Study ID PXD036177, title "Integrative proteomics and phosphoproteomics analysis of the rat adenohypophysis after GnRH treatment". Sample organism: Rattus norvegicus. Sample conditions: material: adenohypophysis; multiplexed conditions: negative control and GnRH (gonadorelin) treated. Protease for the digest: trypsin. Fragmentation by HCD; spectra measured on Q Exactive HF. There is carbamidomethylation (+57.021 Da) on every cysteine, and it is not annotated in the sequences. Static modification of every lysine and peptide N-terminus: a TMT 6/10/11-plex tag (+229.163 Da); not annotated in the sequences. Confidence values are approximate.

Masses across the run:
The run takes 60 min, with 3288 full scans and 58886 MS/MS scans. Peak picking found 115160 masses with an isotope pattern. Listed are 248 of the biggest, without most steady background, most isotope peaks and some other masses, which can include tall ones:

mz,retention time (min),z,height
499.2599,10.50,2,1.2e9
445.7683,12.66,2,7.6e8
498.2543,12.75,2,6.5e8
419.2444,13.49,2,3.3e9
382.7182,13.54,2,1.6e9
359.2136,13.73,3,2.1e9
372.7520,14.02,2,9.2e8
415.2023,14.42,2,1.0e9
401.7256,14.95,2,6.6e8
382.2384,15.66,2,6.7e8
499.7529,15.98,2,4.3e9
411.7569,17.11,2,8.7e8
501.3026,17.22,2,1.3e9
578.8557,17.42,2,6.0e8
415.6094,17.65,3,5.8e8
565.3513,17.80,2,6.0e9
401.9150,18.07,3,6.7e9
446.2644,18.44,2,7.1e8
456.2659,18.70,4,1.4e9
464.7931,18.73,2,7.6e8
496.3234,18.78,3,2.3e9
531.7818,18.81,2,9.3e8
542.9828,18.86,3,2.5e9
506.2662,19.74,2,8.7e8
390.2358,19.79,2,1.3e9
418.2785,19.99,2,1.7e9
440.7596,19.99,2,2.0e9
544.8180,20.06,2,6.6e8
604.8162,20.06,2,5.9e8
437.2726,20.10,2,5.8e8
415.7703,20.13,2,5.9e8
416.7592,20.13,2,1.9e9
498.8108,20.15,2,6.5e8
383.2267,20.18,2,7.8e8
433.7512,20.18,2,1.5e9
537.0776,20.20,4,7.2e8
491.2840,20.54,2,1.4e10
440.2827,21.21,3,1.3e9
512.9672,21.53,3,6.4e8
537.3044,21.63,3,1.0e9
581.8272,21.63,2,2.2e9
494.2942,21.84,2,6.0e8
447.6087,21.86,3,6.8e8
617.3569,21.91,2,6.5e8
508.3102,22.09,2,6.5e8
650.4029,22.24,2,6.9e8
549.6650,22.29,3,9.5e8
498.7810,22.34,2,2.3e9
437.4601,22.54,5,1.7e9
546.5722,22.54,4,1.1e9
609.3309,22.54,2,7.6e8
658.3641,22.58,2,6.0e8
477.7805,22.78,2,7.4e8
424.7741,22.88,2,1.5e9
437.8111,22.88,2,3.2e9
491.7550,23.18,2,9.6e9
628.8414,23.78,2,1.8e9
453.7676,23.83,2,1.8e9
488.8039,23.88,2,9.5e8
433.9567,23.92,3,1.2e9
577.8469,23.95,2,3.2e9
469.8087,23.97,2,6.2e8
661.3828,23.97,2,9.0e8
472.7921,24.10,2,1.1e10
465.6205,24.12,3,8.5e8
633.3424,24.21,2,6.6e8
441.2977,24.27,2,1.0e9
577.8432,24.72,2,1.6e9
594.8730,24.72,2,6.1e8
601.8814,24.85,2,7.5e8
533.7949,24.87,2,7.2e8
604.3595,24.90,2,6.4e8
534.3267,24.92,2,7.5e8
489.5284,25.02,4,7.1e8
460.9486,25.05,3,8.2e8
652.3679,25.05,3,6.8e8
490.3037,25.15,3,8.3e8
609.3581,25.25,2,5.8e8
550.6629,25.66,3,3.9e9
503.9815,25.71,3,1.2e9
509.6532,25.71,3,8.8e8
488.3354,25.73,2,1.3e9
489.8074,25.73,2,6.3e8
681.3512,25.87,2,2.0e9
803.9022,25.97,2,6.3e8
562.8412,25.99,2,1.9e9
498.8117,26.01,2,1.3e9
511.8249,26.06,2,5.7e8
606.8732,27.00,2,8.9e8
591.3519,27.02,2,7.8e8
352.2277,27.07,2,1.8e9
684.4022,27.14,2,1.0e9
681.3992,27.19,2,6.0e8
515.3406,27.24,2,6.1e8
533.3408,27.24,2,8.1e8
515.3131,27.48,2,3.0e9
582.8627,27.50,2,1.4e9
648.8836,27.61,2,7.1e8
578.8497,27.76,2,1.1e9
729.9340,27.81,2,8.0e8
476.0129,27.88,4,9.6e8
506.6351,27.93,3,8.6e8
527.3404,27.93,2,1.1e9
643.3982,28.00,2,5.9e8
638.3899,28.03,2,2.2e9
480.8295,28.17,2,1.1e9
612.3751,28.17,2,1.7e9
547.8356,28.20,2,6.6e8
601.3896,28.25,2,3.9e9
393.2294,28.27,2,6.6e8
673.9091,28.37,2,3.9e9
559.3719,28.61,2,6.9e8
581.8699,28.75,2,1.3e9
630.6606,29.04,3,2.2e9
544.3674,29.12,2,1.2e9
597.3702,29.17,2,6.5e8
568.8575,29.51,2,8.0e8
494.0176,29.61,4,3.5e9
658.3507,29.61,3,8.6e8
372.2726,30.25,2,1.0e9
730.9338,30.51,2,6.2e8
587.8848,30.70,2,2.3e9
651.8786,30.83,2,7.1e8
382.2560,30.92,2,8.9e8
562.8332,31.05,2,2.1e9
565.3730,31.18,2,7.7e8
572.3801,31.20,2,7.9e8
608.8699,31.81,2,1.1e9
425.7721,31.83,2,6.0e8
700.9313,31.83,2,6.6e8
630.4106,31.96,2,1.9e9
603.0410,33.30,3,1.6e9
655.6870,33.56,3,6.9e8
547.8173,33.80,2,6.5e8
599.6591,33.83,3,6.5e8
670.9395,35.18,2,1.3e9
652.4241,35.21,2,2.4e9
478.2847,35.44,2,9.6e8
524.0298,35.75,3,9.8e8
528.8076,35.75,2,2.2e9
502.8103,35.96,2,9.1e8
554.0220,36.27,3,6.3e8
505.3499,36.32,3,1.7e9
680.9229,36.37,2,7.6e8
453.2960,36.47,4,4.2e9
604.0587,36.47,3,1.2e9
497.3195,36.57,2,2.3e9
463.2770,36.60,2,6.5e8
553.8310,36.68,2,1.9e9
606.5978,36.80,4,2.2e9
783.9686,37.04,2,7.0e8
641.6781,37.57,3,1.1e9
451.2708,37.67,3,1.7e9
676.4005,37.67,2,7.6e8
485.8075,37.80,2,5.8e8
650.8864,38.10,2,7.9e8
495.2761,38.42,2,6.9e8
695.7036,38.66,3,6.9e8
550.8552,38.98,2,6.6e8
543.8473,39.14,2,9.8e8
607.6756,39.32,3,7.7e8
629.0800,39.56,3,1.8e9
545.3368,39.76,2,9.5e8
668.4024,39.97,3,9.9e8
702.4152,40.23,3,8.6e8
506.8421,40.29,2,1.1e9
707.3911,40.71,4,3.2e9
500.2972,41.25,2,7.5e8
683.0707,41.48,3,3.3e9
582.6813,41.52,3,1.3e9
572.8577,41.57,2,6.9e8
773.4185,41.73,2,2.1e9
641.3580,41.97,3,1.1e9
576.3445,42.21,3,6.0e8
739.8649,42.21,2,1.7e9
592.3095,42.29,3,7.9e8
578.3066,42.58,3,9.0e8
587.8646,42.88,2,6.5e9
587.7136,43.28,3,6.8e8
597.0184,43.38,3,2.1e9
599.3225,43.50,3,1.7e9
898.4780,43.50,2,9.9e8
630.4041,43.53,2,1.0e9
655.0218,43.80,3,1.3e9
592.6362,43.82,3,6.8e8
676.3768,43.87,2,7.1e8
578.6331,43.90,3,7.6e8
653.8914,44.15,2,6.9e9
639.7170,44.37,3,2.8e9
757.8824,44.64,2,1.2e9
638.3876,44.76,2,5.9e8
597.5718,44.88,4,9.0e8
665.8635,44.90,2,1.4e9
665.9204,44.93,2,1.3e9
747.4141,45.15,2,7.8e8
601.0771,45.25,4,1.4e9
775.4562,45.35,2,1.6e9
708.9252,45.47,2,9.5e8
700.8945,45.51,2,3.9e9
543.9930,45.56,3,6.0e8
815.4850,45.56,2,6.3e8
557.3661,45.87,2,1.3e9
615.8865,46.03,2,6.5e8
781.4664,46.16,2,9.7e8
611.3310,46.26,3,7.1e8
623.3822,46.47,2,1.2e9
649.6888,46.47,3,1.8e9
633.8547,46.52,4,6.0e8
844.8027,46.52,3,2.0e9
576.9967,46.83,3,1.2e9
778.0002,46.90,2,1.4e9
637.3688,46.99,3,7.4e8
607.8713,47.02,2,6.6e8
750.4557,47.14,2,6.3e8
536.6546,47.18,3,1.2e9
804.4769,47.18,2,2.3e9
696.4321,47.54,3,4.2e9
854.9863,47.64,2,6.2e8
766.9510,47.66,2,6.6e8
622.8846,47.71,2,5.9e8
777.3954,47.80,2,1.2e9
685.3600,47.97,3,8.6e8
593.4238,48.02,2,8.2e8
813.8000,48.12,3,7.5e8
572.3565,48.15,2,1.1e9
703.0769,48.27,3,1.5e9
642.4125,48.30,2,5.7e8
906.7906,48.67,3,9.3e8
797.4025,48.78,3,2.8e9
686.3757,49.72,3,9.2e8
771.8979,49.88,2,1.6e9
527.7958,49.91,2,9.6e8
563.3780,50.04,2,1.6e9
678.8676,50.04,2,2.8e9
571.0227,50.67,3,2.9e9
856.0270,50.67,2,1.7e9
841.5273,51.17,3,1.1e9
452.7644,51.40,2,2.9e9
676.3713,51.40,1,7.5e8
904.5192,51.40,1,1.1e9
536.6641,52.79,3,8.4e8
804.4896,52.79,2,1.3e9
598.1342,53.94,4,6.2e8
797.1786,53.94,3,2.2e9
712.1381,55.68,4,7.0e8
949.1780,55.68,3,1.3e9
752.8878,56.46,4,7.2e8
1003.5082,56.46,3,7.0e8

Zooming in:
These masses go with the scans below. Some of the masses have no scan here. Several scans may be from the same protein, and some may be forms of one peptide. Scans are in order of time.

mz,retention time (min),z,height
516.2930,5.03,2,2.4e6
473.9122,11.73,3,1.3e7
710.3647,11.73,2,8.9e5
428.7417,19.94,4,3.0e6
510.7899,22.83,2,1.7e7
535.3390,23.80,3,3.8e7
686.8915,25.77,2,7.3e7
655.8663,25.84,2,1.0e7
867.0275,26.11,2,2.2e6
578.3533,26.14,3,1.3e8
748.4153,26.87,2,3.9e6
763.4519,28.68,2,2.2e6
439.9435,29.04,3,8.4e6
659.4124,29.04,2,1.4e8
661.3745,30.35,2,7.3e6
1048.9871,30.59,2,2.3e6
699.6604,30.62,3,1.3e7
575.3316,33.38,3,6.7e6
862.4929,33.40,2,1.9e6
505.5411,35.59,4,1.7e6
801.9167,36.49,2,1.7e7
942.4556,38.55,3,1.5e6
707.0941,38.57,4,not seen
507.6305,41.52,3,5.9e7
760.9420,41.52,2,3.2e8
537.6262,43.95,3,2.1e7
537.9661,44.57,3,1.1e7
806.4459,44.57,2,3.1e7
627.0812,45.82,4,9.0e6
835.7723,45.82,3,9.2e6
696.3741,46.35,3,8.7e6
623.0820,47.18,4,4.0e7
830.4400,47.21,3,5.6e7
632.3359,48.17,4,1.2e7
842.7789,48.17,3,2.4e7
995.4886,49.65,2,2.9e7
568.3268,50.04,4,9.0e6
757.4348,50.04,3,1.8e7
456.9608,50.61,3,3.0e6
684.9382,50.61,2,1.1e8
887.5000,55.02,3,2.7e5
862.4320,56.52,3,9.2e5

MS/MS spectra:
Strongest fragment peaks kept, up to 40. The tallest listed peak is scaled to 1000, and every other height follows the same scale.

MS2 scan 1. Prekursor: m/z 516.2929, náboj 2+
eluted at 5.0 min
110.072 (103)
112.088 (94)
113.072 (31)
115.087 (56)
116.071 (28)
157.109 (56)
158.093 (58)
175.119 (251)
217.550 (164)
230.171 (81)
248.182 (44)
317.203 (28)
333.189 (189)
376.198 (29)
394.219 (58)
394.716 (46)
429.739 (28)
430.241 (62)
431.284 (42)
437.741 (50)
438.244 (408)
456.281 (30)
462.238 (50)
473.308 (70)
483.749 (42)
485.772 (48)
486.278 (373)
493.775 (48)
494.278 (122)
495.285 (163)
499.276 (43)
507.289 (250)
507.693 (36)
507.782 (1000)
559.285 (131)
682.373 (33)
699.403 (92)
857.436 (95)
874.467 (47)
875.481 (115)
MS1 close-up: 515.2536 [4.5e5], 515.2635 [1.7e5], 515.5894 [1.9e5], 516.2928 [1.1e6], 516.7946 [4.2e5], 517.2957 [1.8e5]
Possible peptides:
1. SRPETGR (98%)
Peak annotations:
507.78  precursor-NH3++
175.12  y1
507.29  precursor-H2O++
333.19  y3
559.29  y5
112.09  immonium R-NH3
699.40  b4
230.17  tag ion
473.31  b2
158.09  y1-NH3
157.11  y1-H2O
682.37  b4-NH3
456.28  b2-NH3
317.20  b1

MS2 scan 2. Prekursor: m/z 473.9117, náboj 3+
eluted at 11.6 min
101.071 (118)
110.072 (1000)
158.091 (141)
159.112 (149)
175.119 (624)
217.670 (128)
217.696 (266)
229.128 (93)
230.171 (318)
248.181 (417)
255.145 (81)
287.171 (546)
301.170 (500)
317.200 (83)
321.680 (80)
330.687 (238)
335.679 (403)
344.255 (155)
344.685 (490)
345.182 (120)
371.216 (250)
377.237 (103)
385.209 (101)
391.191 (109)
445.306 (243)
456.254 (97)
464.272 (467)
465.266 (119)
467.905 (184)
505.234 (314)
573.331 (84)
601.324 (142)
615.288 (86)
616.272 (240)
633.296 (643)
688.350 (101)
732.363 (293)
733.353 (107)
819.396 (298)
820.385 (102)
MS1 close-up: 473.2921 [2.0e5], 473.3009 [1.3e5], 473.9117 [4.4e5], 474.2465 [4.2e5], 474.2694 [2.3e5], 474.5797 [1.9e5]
Possible peptides:
1. FSHSVQNSER (99%)
Peak annotations:
110.07  immonium H
633.30  y5
175.12  y1
301.17  b3++
344.69  b4++
464.27  b2
335.68  b4-H2O++
230.17  tag ion
505.23  y4
819.40  y7
732.36  y6
616.27  y5-NH3
467.91  precursor-H2O+++
601.32  b3
158.09  y1-NH3
101.07  immonium Q
391.19  y3
377.24  b1
385.21  b5-H2O++
688.35  b4
615.29  y5-H2O
573.33  a3

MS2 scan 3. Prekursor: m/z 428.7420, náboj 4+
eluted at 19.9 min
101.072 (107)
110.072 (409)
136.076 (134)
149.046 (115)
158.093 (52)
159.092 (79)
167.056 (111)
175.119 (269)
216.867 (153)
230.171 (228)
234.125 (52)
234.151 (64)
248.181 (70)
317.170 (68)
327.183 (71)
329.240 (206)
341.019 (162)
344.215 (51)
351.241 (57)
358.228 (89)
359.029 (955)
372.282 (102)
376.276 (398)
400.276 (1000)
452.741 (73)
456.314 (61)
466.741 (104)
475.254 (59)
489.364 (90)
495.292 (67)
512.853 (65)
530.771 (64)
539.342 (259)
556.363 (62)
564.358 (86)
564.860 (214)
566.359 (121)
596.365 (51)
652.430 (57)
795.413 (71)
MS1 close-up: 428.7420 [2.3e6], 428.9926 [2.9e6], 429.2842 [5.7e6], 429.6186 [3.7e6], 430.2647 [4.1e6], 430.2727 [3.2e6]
Possible peptides:
1. QHWNHQLYK (99%)
Peak annotations:
110.07  immonium H
376.28  y1
539.34  y2
230.17  tag ion
136.08  immonium Y
101.07  immonium Q
466.74  b5++
358.23  b1
159.09  immonium W
795.41  b4
495.29  b2
530.77  b6++
652.43  y3

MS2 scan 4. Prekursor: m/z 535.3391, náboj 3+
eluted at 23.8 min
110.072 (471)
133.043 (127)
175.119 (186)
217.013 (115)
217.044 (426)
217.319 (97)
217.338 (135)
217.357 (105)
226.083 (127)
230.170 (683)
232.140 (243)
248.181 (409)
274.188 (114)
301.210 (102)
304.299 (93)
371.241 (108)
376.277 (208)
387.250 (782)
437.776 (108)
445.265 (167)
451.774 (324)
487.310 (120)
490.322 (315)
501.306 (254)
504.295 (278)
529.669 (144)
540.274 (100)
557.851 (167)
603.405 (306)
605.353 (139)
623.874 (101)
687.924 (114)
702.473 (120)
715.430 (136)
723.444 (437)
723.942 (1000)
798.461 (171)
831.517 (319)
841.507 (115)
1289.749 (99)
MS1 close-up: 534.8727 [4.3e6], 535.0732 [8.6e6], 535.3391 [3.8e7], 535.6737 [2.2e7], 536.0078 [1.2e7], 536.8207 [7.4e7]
Possible peptides:
1. AKDEVINK (99%)
Peak annotations:
387.25  b3++
230.17  tag ion
451.77  b4++
831.52  y5
490.32  y2
603.41  y3
501.31  b5++
376.28  y1
557.85  b6++
529.67  precursor-NH3+++
702.47  y4
301.21  b1

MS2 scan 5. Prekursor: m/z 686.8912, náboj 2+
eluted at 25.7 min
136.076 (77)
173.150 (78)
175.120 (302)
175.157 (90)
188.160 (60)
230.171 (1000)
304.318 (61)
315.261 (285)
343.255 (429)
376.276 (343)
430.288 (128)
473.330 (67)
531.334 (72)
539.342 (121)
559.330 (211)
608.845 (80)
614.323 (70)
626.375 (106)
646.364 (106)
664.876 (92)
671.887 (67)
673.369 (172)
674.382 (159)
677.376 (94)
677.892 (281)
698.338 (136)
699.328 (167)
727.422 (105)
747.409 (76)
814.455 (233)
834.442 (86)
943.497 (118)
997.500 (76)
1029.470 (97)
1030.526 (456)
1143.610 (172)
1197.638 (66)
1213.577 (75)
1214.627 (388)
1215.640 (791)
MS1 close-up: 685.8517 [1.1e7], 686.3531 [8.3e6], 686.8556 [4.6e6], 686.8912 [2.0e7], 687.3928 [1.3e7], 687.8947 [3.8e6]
Possible peptides:
1. LSESTSYK (99%)
Peak annotations:
230.17  tag ion
1030.53  y7
343.26  b1
376.28  y1
315.26  a1
677.89  precursor-H2O++
814.46  y5
559.33  b3
430.29  b2
539.34  y2
943.50  y6
626.38  y3
646.36  b4
727.42  y4
834.44  b6
136.08  immonium Y
997.50  b7
747.41  b5
531.33  a3

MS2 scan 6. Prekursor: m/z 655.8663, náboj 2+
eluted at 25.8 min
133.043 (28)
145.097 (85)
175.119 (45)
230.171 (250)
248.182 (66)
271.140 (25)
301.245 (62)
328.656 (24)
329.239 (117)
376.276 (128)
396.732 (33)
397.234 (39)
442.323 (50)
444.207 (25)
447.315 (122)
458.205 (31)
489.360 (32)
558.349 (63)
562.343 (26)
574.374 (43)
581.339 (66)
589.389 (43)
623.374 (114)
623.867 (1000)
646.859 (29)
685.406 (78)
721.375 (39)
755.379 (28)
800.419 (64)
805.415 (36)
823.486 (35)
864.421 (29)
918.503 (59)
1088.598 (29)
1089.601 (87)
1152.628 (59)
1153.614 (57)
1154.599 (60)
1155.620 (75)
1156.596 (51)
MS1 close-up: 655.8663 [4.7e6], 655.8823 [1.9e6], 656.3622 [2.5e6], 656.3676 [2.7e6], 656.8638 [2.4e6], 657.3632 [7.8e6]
Possible peptides:
1. VLCM[Oxidation]DAK (99%)
Peak annotations:
623.87  precursor-CH4SO++
230.17  tag ion
376.28  y1
447.32  y2
329.24  b1
800.42  b5-CH4SO
301.25  a1
442.32  b2
805.42  y5-CH4SO
864.42  b5
646.86  precursor-H2O++
133.04  immonium C(cam)
562.34  y3

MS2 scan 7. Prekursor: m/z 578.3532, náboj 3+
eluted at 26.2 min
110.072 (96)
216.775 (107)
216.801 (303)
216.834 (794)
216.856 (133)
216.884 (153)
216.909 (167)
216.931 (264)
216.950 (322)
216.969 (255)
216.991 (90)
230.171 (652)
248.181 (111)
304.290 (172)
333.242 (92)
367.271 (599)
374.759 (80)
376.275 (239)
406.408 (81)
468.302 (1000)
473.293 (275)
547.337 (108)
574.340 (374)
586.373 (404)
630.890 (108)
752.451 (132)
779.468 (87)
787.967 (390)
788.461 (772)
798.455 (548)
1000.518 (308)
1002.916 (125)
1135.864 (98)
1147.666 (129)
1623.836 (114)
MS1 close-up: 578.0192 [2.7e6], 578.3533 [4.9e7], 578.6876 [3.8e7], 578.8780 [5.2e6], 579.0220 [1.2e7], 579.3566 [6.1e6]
Possible peptides:
1. GSVLPDSDKK (99%)
Peak annotations:
468.30  y4++
230.17  tag ion
367.27  y2++
798.46  b6
586.37  b4
574.34  y6++
1000.52  b8
473.29  b3
376.28  y1
1147.67  y6
630.89  y7++

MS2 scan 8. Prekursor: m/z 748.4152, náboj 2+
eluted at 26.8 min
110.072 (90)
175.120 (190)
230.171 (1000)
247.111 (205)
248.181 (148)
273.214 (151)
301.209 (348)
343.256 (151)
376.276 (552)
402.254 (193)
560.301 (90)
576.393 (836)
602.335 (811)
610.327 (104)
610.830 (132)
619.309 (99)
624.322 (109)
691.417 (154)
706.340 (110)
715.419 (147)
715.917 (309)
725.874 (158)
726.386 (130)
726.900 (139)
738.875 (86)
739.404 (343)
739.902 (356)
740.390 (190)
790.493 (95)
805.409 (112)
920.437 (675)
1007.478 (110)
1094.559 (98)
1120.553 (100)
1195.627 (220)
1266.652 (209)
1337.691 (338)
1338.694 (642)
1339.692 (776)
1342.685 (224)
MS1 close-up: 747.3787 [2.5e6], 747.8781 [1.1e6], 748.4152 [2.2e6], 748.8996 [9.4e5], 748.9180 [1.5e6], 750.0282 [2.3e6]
Possible peptides:
1. ATGCSVDSLK (99%)
Peak annotations:
230.17  tag ion
576.39  y3
920.44  b7
376.28  y1
739.90  precursor-NH3++
301.21  b1
739.40  precursor-H2O++
1195.63  y9
402.25  b2
691.42  y4
273.21  a1
805.41  b6
706.34  b5
1007.48  b8
1120.55  b9
619.31  b4
1094.56  y8
790.49  y5

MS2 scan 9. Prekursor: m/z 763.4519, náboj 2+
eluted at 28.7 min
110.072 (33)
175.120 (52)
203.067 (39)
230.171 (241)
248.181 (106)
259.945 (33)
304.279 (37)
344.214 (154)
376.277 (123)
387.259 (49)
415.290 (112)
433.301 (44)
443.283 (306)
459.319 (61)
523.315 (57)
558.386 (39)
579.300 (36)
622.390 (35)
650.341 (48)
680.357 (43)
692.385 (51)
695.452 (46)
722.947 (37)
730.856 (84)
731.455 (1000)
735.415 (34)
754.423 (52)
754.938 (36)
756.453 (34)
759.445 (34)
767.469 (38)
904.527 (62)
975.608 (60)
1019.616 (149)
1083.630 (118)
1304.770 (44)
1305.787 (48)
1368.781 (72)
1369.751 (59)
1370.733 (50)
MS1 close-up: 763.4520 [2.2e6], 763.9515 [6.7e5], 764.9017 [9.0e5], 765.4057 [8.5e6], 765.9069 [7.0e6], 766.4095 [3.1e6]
Possible peptides:
1. NVPNLHVM[Oxidation]K (99%)
Peak annotations:
731.46  precursor-CH4SO++
443.28  b2
230.17  tag ion
344.21  b1
376.28  y1
1083.63  y7
415.29  a2
904.53  b6
459.32  y2-CH4SO
523.32  y2
558.39  y3-CH4SO
767.47  b5
754.94  precursor-NH3++
622.39  y3
759.45  y4
110.07  immonium H

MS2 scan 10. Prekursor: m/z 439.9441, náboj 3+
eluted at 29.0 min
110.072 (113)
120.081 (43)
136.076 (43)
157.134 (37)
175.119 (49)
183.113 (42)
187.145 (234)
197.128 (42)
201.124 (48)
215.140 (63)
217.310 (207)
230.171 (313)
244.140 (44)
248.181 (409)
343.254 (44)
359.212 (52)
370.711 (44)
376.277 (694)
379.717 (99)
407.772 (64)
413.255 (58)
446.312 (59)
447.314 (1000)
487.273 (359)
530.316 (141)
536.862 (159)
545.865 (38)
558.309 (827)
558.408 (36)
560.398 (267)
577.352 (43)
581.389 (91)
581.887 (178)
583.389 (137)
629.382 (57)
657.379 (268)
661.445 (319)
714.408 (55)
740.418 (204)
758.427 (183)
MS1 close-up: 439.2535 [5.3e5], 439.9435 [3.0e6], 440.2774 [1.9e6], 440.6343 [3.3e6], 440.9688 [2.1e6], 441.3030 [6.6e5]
Possible peptides:
1. EQAVTLAK (99%)
Peak annotations:
447.31  y2
558.31  b3
376.28  y1
487.27  b2
661.45  y4
230.17  tag ion
657.38  b4
560.40  y3
187.15  internal-TL-CO
740.42  b5-H2O
758.43  b5
530.32  a3
215.14  internal-TL
629.38  a4
359.21  b1
201.12  internal-VT
197.13  internal-TL-H2O
183.11  internal-VT-H2O

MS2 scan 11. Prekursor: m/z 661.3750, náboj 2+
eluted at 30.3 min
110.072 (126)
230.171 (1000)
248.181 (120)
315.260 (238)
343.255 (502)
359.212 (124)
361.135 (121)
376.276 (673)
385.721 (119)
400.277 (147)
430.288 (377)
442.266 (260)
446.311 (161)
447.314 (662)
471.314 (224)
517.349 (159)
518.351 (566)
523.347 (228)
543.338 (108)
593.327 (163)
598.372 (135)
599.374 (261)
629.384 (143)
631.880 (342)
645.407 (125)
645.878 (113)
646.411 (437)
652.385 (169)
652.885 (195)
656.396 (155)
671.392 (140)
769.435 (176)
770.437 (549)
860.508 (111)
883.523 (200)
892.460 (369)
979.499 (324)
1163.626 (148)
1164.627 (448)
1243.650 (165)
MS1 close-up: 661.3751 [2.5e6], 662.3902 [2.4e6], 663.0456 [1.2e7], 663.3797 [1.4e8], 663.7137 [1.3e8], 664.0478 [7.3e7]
Possible peptides:
1. LSPAMGCK (99%)
Peak annotations:
230.17  tag ion
376.28  y1
343.26  b1
430.29  b2
892.46  y6
979.50  y7
315.26  a1
593.33  y3
598.37  b4

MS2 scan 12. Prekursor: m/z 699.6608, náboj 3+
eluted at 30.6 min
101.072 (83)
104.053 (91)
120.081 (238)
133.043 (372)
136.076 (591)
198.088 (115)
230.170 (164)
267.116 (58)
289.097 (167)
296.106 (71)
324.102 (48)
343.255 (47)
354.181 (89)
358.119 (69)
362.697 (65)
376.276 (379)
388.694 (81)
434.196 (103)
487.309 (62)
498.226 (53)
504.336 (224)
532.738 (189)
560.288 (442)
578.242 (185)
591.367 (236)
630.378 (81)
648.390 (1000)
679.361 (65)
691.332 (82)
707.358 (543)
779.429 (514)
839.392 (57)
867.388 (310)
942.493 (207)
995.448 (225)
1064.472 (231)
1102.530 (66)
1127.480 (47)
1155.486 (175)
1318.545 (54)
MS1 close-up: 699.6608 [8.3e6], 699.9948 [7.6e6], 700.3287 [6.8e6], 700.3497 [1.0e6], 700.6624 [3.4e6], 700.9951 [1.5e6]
Possible peptides:
1. GSGEFCQCYMGSQK (99%)
Peak annotations:
648.39  y4
136.08  immonium Y
707.36  b5
779.43  y5
560.29  b4
376.28  y1
133.04  immonium C(cam)
867.39  b6
120.08  immonium F
591.37  y3
995.45  b7
504.34  y2
942.49  y6
1155.49  b8
289.10  internal-CQ
230.17  tag ion
104.05  immonium M
101.07  immonium Q
630.38  y4-H2O
296.11  internal-CY-CO
1102.53  y7
679.36  a5
487.31  y2-NH3
839.39  a6
1318.55  b9
324.10  internal-CY
1127.48  a8

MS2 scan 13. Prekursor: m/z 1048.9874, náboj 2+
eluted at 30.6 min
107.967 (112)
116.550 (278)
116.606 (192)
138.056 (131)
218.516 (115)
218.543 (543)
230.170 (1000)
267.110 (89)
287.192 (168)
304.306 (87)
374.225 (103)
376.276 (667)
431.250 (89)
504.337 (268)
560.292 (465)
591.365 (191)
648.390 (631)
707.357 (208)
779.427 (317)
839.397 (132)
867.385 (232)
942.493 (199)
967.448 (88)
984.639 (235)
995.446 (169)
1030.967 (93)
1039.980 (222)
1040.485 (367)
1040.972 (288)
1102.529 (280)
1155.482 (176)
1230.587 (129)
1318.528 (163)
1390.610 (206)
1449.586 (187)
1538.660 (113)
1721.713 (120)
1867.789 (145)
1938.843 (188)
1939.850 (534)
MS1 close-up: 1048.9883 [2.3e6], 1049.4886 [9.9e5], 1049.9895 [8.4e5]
Same neutral mass as scan 12, in a different charge state and at about the same time. Shared peaks include that scan's b9, y1, y2, y3, y4, y5, y6 and y7.
Possible peptides:
1. GSGEFCQCYMGSQK (99%)
Peak annotations:
230.17  tag ion
376.28  y1
648.39  y4
560.29  b4
1040.49  precursor-NH3++
779.43  y5
1102.53  y7
504.34  y2
867.39  b6
1039.98  precursor-H2O++
707.36  b5
1390.61  y9
942.49  y6
591.37  y3
1449.59  b10
1155.48  b8
995.45  b7
287.19  b1
1318.53  b9
839.40  a6
1230.59  y8
1721.71  b13
374.23  b2
431.25  b3
967.45  a7

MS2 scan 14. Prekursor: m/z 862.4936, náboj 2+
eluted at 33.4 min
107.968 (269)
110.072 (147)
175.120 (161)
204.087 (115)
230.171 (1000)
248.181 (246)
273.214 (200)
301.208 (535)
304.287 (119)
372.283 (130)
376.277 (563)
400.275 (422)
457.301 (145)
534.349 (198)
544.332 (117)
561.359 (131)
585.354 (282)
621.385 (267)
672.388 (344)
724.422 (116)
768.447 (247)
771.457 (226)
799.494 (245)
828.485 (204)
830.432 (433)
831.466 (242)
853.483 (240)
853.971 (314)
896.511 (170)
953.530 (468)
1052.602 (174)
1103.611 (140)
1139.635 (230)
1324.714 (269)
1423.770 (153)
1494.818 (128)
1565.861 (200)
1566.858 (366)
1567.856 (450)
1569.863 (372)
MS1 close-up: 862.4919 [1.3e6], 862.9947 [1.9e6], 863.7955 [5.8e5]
Possible peptides:
1. AVGQSVGGAFSSAK (99%)
Peak annotations:
230.17  tag ion
376.28  y1
301.21  b1
953.53  y8
400.28  b2
672.39  b5
853.97  precursor-NH3++
585.35  b4
1324.71  y12
621.39  y4
768.45  y5
853.48  precursor-H2O++
1139.64  y10
771.46  b6
828.49  b7
273.21  a1
534.35  y3
1052.60  y9
896.51  y7
1423.77  y13
457.30  b3
1103.61  b10
372.28  a2

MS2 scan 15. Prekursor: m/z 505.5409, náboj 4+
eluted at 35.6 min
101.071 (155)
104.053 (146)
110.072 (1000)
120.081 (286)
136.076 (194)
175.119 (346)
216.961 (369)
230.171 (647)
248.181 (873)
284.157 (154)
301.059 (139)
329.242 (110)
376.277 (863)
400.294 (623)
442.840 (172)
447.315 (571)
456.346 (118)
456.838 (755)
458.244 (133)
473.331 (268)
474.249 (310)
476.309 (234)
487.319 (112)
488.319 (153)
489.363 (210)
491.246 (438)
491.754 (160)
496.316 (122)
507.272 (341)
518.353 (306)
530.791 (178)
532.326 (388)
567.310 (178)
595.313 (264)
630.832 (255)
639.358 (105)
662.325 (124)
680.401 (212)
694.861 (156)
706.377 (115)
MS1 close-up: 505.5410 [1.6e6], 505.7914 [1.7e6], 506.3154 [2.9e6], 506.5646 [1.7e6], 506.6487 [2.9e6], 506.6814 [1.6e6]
Possible peptides:
1. DHSLHQIEAQLAAK (99%)
Peak annotations:
110.07  immonium H
376.28  y1
230.17  tag ion
447.32  y2
474.25  b6++
518.35  y3
595.31  b8++
630.83  b9++
530.79  b7++
694.86  b10++
101.07  immonium Q

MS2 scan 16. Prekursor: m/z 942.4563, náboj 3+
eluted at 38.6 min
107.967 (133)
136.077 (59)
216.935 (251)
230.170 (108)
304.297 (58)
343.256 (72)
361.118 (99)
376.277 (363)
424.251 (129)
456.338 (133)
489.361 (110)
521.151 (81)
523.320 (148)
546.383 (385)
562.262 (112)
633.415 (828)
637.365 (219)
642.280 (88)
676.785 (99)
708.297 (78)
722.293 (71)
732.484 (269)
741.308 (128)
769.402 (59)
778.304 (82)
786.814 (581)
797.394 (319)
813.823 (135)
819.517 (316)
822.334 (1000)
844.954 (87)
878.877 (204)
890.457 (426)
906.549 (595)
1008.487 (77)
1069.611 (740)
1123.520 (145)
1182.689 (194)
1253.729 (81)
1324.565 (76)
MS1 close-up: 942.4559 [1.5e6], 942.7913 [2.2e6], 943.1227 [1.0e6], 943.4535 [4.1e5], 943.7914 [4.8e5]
Possible peptides:
1. GHVNCPNDCCEAIYSSVSGLK (99%)
Peak annotations:
822.33  b12++
633.42  y4
1069.61  y8
906.55  y7
786.81  b11++
546.38  y3
376.28  y1
797.39  b5
819.52  y6
732.48  y5
637.37  b4
878.88  b13++
1182.69  y9
523.32  b3
1123.52  b8
813.82  b12-NH3++
424.25  b2
562.26  b8++
489.36  y2
230.17  tag ion
361.12  internal-CEA
642.28  b9++
778.30  b11-NH3++
1253.73  y10
521.15  internal-CCEA
1008.49  b7
722.29  b10++
769.40  a5
136.08  immonium Y

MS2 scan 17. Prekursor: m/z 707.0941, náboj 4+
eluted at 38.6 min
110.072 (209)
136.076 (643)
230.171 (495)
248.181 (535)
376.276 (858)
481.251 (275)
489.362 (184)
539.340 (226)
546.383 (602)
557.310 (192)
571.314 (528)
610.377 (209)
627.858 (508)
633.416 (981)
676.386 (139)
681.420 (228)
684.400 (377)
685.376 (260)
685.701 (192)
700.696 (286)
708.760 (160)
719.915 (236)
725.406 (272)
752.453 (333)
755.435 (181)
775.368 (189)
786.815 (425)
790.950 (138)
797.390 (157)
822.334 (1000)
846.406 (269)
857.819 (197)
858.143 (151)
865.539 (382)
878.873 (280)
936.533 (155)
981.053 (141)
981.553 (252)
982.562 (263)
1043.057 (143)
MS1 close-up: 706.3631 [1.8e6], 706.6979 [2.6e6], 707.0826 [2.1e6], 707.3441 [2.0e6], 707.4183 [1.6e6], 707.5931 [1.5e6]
The same neutral mass as scan 16, at another charge and at about the same time. Shared peaks include that scan's b5, b11++, b12++, b13++, y1, y2, y3 and y4.
Possible peptides:
1. GHVNCPNDCCEAIYSSVSGLK (90%)
Peak annotations:
822.33  b12++
633.42  y4
376.28  y1
136.08  immonium Y
546.38  y3
230.17  tag ion
786.82  b11++
878.87  b13++
110.07  immonium H
489.36  y2
797.39  b5

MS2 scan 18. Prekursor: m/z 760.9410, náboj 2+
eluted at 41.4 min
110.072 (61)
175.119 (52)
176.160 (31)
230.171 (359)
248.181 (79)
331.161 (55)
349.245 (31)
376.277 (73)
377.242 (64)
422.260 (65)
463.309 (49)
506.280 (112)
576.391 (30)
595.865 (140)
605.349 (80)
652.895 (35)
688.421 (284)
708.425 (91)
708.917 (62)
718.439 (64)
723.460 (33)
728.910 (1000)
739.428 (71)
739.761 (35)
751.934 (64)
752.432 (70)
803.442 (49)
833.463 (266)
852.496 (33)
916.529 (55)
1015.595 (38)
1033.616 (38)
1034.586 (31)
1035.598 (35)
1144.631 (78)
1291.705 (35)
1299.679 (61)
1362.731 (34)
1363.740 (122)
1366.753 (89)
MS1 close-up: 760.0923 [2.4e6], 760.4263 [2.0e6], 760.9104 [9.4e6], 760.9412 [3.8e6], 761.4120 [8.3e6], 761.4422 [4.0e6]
Possible peptides:
1. FEVLDKPQS (99%)
Peak annotations:
230.17  tag ion
688.42  y4
833.46  b5
595.87  b6++
506.28  b2
708.43  b8++
605.35  b3
1144.63  y8
752.43  precursor-NH3++
377.24  b1
718.44  b4
751.93  precursor-H2O++
331.16  y3
916.53  y6
803.44  y5
1015.60  y7
349.25  a1

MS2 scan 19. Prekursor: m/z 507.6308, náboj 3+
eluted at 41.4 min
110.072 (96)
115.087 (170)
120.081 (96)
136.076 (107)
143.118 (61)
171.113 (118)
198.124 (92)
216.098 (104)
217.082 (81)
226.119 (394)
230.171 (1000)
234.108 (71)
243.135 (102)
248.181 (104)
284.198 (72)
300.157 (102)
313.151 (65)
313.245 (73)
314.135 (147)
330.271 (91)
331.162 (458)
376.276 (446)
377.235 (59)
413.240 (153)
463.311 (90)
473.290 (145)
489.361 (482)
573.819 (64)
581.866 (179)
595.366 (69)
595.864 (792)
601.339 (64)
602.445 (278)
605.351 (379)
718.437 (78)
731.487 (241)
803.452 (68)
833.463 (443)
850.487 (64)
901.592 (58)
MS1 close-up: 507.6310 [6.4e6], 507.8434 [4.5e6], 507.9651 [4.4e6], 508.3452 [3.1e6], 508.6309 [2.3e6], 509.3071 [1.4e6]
Same neutral mass as scan 18, in a different charge state and at about the same time. Recurring here: that scan's b1, b3, b4, b5, b6++, y3 and y5.
Possible peptides:
1. FEVLDKPQS (99%)
Peak annotations:
230.17  tag ion
595.86  b6++
331.16  y3
833.46  b5
605.35  b3
314.14  y3-NH3
216.10  y2-H2O
120.08  immonium F
217.08  y2-NH3
718.44  b4
234.11  y2
803.45  y5
313.15  y3-H2O
377.24  b1

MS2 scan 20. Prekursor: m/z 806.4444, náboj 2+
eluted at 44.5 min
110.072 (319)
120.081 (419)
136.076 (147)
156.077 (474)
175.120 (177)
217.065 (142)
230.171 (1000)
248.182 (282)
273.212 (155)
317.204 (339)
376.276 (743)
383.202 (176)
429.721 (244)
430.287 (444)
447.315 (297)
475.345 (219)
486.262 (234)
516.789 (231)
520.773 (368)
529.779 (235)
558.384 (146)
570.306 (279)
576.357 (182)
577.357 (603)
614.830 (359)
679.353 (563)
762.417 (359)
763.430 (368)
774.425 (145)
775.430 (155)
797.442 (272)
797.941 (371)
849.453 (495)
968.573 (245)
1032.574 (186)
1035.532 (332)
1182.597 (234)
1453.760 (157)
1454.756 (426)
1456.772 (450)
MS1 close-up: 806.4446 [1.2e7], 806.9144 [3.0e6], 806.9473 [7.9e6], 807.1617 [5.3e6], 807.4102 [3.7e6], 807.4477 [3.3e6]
Possible peptides:
1. SLFWSGEEAK (99%)
Peak annotations:
230.17  tag ion
376.28  y1
577.36  b3
849.45  y6
430.29  b2
120.08  immonium F
797.94  precursor-NH3++
763.43  b4
762.42  y5
317.20  b1
1035.53  y7
447.32  y2
797.44  precursor-H2O++
1182.60  y8
576.36  y3

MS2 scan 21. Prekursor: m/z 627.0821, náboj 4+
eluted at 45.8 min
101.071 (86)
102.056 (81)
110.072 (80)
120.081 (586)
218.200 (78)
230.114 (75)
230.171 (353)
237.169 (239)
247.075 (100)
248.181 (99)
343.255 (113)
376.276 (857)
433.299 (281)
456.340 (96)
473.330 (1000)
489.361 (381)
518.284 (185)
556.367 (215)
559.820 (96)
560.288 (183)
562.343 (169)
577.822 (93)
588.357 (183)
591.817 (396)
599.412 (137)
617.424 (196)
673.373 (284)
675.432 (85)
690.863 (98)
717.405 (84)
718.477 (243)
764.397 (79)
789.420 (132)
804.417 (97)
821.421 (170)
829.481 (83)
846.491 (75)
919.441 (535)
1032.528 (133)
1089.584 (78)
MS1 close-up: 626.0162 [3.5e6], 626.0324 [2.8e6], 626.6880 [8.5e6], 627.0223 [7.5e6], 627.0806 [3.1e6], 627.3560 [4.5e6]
Possible peptides:
1. GEM[Oxidation]DKFPTFNFEDPK (99%)
Peak annotations:
473.33  y2
376.28  y1
120.08  immonium F
591.82  b6++
230.17  tag ion
237.17  y2++
518.28  b5++
588.36  y3
821.42  b10++
690.86  b8++
717.41  y4
102.06  immonium E
764.40  b9++

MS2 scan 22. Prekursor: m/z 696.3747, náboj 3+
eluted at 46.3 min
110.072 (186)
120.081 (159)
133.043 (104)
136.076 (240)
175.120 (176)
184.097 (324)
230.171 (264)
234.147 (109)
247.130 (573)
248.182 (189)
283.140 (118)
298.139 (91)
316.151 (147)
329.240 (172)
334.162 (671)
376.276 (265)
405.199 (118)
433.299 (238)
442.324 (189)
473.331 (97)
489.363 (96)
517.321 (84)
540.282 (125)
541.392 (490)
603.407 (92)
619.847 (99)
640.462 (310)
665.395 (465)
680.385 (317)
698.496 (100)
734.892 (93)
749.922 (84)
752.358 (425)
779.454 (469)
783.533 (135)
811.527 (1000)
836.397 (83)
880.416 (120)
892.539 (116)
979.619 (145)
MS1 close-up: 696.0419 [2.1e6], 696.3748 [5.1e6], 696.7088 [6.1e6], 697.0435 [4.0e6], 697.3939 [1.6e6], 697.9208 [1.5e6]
Possible peptides:
1. VTSYVINSLQPDTTYR at M+1 (99%)
Peak annotations:
779.45  b5
752.36  y6
680.39  b4
230.17  tag ion
136.08  immonium Y
175.12  y1
329.24  b1
540.28  y4
880.42  y7
892.54  b6
517.32  b3

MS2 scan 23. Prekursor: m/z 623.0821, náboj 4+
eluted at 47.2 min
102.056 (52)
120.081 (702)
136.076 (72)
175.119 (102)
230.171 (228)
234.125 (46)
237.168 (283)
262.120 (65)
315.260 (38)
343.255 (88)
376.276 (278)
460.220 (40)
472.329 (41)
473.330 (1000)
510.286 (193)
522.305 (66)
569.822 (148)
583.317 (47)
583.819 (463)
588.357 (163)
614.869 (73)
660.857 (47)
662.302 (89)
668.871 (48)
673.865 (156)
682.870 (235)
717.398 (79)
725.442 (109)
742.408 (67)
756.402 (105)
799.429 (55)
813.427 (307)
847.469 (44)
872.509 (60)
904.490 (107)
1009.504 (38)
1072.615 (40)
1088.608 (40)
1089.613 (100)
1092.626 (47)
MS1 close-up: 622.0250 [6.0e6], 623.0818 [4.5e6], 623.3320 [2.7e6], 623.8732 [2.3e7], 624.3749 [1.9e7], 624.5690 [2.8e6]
Relative to scan 21, the neutral mass is about 16.00 Da lighter. The peaks in common include scan 21's y1, y2, y2++, y3 and y4. Moved by the same mass, divided by the ion's charge: that scan's b5++ to 510.29, b6++ to 583.82, b8++ to 682.87, b9++ to 756.40, b10++ to 813.43.
Possible peptides:
1. GEMDKFPTFNFEDPK (99%)
Peak annotations:
473.33  y2
120.08  immonium F
583.82  b6++
813.43  b10++
237.17  y2++
376.28  y1
682.87  b8++
230.17  tag ion
510.29  b5++
588.36  y3
673.87  b8-H2O++
756.40  b9++
662.30  b4
717.40  y4
262.12  internal-FN
102.06  immonium E
234.13  internal-FN-CO
460.22  internal-PTFN

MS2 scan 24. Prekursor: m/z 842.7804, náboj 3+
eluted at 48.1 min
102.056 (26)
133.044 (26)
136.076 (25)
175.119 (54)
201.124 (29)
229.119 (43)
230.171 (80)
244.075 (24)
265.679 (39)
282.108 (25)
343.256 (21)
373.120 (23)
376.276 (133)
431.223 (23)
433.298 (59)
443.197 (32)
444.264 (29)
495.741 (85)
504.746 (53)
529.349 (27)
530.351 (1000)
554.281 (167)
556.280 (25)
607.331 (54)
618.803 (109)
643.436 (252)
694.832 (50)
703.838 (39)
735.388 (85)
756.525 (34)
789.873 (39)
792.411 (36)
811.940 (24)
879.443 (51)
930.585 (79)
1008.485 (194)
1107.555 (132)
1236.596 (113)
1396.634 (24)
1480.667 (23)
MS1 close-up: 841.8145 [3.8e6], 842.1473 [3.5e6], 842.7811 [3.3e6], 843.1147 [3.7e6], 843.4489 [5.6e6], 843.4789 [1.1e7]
Possible peptides:
1. DVYQGSEVECTVSSLLPGK (99%)
Peak annotations:
530.35  y3
643.44  y4
1008.49  b7
376.28  y1
1107.56  b8
1236.60  b9
735.39  b4
230.17  tag ion
930.59  y7
433.30  y2
607.33  b3
879.44  b6
229.12  internal-EV
265.68  y3++
792.41  b5
756.53  y5
444.26  b2
201.12  internal-TV
133.04  immonium C(cam)
102.06  immonium E
136.08  immonium Y
1396.63  b10

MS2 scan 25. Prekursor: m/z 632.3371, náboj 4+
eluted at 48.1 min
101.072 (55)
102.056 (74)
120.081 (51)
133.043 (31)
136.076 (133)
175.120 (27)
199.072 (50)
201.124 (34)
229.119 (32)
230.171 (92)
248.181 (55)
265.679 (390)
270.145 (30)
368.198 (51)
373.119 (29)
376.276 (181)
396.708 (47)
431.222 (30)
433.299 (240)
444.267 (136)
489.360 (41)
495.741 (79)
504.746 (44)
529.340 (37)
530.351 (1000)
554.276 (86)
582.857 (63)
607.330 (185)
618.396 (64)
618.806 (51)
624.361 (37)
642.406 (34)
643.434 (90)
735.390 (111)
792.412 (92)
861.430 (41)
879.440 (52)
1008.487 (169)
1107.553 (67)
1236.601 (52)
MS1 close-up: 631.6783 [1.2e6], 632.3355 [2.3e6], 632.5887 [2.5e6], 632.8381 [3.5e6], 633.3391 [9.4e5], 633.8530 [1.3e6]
Same neutral mass as scan 24, at another charge and at about the same time. Shared peaks include that scan's b7, b8, b9, y1, y2, y3, y3++ and y4.
Possible peptides:
1. DVYQGSEVECTVSSLLPGK (99%)
Peak annotations:
530.35  y3
265.68  y3++
433.30  y2
607.33  b3
376.28  y1
1008.49  b7
444.27  b2
136.08  immonium Y
735.39  b4
792.41  b5
230.17  tag ion
643.43  y4
102.06  immonium E
1107.55  b8
101.07  immonium Q
1236.60  b9
879.44  b6
861.43  b6-H2O
201.12  internal-TV
229.12  internal-EV
133.04  immonium C(cam)

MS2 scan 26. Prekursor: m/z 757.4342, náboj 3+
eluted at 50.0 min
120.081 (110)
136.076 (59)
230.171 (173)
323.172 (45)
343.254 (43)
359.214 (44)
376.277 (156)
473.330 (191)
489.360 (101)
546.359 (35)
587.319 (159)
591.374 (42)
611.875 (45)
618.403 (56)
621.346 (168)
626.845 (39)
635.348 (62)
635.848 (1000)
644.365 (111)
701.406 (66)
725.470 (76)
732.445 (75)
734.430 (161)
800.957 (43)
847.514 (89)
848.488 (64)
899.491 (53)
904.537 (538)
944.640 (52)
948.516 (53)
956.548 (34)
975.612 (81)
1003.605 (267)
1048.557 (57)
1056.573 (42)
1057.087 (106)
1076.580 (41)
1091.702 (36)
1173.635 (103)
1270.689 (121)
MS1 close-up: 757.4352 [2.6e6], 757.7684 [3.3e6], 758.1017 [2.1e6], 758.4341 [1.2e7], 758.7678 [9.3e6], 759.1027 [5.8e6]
Possible peptides:
1. EAASLFAEMFGGKPK (99%)
Peak annotations:
473.33  y2
230.17  tag ion
376.28  y1
120.08  immonium F
701.41  b5
1048.56  b8
899.49  b13++
944.64  y5
611.88  y7++
359.21  b1
1091.70  y6
546.36  y6++
956.55  y14++

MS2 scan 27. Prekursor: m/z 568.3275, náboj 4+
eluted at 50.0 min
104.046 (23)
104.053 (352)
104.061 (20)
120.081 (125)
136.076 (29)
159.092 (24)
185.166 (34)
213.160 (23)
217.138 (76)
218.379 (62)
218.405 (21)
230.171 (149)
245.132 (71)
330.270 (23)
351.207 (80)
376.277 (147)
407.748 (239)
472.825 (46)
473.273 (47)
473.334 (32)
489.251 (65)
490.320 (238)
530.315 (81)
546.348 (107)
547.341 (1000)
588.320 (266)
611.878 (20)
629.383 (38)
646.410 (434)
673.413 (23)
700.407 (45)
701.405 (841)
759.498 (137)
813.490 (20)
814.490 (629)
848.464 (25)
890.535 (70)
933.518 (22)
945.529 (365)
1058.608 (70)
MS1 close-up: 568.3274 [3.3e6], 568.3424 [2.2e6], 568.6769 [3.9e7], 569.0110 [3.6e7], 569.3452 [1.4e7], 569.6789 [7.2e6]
The same neutral mass as scan 26, at another charge and at about the same time. The peaks in common include that scan's b5, y1, y2, y6++ and y7++.
Possible peptides:
1. EAASLFAEMFGGKPK (99%)
Peak annotations:
701.41  b5
104.05  immonium M
588.32  b4
230.17  tag ion
376.28  y1
120.08  immonium F
546.35  y6++
472.83  y5++
473.33  y2
848.46  b6
673.41  a5
611.88  y7++
Probably co-isolated: GSDVIIMLVGNK, 3+, precursor 568.68. Ions: b3 489.25, y2 490.32, y3 547.34, y4 646.41, y5 759.50, b6 814.49, y6 890.54, b7 945.53, b8 1058.61

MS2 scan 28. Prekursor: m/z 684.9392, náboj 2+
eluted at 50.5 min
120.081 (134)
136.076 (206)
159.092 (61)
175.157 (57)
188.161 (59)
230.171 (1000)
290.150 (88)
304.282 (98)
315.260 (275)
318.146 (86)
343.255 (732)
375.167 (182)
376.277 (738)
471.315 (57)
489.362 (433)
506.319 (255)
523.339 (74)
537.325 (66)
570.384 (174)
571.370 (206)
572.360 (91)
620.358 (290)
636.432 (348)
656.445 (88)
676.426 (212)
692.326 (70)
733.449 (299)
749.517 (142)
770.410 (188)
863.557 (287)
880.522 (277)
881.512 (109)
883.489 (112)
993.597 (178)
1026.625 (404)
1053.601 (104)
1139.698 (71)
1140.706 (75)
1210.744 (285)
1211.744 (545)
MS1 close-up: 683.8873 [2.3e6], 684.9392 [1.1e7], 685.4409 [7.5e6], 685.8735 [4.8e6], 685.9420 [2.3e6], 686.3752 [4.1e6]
Possible peptides:
1. LYNLFLK (99%)
Peak annotations:
230.17  tag ion
376.28  y1
343.26  b1
489.36  y2
1026.63  y6
636.43  y3
733.45  b4
620.36  b3
863.56  y5
880.52  b5
315.26  a1
506.32  b2
676.43  precursor-NH3++
136.08  immonium Y
993.60  b6
749.52  y4
120.08  immonium F

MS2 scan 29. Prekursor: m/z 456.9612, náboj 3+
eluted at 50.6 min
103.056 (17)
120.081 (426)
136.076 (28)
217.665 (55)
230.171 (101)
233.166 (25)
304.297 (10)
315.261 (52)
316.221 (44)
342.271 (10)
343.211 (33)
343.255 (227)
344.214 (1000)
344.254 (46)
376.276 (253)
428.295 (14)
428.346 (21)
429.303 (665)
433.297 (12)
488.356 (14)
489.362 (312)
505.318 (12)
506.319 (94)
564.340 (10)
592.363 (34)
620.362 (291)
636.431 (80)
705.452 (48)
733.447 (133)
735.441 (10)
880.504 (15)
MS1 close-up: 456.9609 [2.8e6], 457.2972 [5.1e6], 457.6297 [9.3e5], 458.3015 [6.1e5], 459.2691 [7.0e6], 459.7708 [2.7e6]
The same neutral mass as scan 28, at another charge and at about the same time. Shared peaks include that scan's b1, b2, b3, b4, y1, y2 and y3.
Possible peptides:
1. LYNLFLK (99%)
Peak annotations:
120.08  immonium F
489.36  y2
620.36  b3
376.28  y1
343.26  b1
733.45  b4
230.17  tag ion
506.32  b2
636.43  y3
315.26  a1
705.45  a4
592.36  a3
136.08  immonium Y

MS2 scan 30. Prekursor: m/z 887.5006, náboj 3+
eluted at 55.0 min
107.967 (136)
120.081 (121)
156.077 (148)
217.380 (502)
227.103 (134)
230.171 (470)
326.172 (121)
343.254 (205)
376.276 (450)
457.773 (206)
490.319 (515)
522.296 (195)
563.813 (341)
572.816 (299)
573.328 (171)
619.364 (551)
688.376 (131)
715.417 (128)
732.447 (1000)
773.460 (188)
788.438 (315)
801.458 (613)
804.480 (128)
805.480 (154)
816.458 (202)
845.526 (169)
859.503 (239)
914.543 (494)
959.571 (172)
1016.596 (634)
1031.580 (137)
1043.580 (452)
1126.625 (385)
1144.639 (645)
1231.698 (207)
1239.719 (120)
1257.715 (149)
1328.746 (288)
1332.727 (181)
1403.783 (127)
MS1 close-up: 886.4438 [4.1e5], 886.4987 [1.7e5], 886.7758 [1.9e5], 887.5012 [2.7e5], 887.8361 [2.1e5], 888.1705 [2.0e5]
Possible peptides:
1. LEESLLETLATSQGNILENK (98%)
Peak annotations:
732.45  y4
1144.64  b8
1016.60  y7
801.46  b5
619.36  y3
490.32  y2
914.54  b6
230.17  tag ion
1043.58  b7
376.28  y1
1126.63  b8-H2O
1328.75  b10
1231.70  y9
343.25  b1
773.46  a5
1332.73  y10
959.57  y6
845.53  y5
1257.72  b9
688.38  b4
715.42  y4-NH3
1403.78  y11
1239.72  b9-H2O

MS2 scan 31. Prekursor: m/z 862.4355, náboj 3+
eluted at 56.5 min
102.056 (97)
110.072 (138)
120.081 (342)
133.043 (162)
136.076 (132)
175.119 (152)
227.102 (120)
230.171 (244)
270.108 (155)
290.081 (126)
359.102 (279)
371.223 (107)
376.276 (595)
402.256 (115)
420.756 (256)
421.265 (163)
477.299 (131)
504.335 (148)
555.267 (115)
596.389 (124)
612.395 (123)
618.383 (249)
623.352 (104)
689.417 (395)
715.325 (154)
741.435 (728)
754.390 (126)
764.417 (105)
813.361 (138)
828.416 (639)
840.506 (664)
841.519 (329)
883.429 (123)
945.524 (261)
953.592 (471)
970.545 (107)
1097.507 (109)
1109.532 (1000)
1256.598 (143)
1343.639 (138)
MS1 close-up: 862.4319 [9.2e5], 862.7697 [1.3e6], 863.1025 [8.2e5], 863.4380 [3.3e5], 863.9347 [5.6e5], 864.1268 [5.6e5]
Possible peptides:
1. ATPIEVLCESFPEEMATYLR (99%)
Peak annotations:
1109.53  y9
741.44  b5
840.51  b6
953.59  b7
120.08  immonium F
230.17  tag ion
133.04  immonium C(cam)
175.12  y1
1256.60  y10
1343.64  y11
136.08  immonium Y
290.08  internal-CE
754.39  y6
612.40  b4
883.43  y7
227.10  internal-PE
402.26  b2
555.27  y9++
623.35  y5
102.06  immonium E

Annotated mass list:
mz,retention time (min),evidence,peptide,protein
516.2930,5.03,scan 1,SRPETGR,Rps10
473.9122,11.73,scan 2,FSHSVQNSER,Avl9
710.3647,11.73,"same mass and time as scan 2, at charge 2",FSHSVQNSER,Avl9
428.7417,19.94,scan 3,QHWNHQLYK,Dync2h1
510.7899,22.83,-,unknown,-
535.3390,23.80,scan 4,AKDEVINK,Gprasp1
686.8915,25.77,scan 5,LSESTSYK,Fndc3a
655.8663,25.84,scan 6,VLCM[Oxidation]DAK,Sucla2
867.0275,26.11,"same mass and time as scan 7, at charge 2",GSVLPDSDKK,Scp2
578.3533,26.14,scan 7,GSVLPDSDKK,Scp2
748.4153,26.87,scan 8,ATGCSVDSLK,Dync2h1
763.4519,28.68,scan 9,NVPNLHVM[Oxidation]K,Rps10
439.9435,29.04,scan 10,EQAVTLAK,Sucla2
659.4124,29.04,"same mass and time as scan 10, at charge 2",EQAVTLAK,Sucla2
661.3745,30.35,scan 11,LSPAMGCK,Fndc3a
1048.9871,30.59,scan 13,GSGEFCQCYMGSQK,Fndc3a
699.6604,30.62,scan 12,GSGEFCQCYMGSQK,Fndc3a
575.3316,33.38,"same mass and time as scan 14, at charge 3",AVGQSVGGAFSSAK,Avl9
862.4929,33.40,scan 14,AVGQSVGGAFSSAK,Avl9
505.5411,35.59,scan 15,DHSLHQIEAQLAAK,Dync2h1
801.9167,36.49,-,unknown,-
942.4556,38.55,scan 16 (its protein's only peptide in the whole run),GHVNCPNDCCEAIYSSVSGLK,Zfp512b (rests on one peptide)
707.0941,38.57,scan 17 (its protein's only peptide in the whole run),GHVNCPNDCCEAIYSSVSGLK,Zfp512b (rests on one peptide)
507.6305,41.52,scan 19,FEVLDKPQS,Atp5pf
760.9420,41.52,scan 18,FEVLDKPQS,Atp5pf
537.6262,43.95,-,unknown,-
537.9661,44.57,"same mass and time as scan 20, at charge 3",SLFWSGEEAK,Gprasp1
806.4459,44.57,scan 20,SLFWSGEEAK,Gprasp1
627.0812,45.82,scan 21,GEM[Oxidation]DKFPTFNFEDPK,Atp5pf
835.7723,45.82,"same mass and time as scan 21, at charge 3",GEM[Oxidation]DKFPTFNFEDPK,Atp5pf
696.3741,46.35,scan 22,VTSYVINSLQPDTTYR at M+1,Fndc3a
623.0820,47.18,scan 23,GEMDKFPTFNFEDPK,Atp5pf
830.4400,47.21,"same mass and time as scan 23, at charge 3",GEMDKFPTFNFEDPK,Atp5pf
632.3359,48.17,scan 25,DVYQGSEVECTVSSLLPGK,Fndc3a
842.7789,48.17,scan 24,DVYQGSEVECTVSSLLPGK,Fndc3a
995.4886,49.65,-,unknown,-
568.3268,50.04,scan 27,EAASLFAEMFGGKPK,Gprasp1
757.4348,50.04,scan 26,EAASLFAEMFGGKPK,Gprasp1
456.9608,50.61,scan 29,LYNLFLK,Sucla2
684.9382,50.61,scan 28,LYNLFLK,Sucla2
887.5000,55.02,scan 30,LEESLLETLATSQGNILENK,Dync2h1
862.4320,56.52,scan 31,ATPIEVLCESFPEEMATYLR,Csnk1g2

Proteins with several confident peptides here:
- Scans 1 and 9: 2 peptides of Small ribosomal subunit protein eS10 (Rps10, P63326). These scans cover residues 39-47 and 97-103 of its 165 residues.
- Scans 2 and 14: 2 peptides of AVL9 cell migration associated (Avl9, A0A8I5ZNY0). These scans cover residues 580-589 and 610-623 of its 649 residues.
- Scans 3, 8, 15 and 30: 4 peptides of Cytoplasmic dynein 2 heavy chain 1 (Dync2h1, Q9JJ79). These scans cover residues 747-755, 1557-1570, 3435-3454 and 4189-4198 of its 4306 residues.
- Scans 4, 20, 26 and 27: 3 peptides of G-protein coupled receptor-associated sorting protein 1 (Gprasp1, Q920R4). These scans cover residues 305-314, 937-944 and 1032-1046 of its 1346 residues.
- Scans 5, 11, 12, 13, 22, 24 and 25: 5 peptides of Fibronectin type III domain containing 3a (Fndc3a, A0A8I6AXU9). These scans cover residues 433-446, 453-460, 731-749, 930-945 and 1033-1040 of its 1218 residues.
- Scans 6, 10, 28 and 29: 3 peptides of Succinate--CoA ligase [ADP-forming] subunit beta, mitochondrial (Sucla2, F1LM47). These scans cover residues 202-209, 228-234 and 253-259 of its 448 residues.
- Scans 18, 19, 21 and 23: 2 peptides of ATP synthase peripheral stalk subunit F6, mitochondrial (Atp5pf, P21571). These scans cover residues 85-108 of its 108 residues.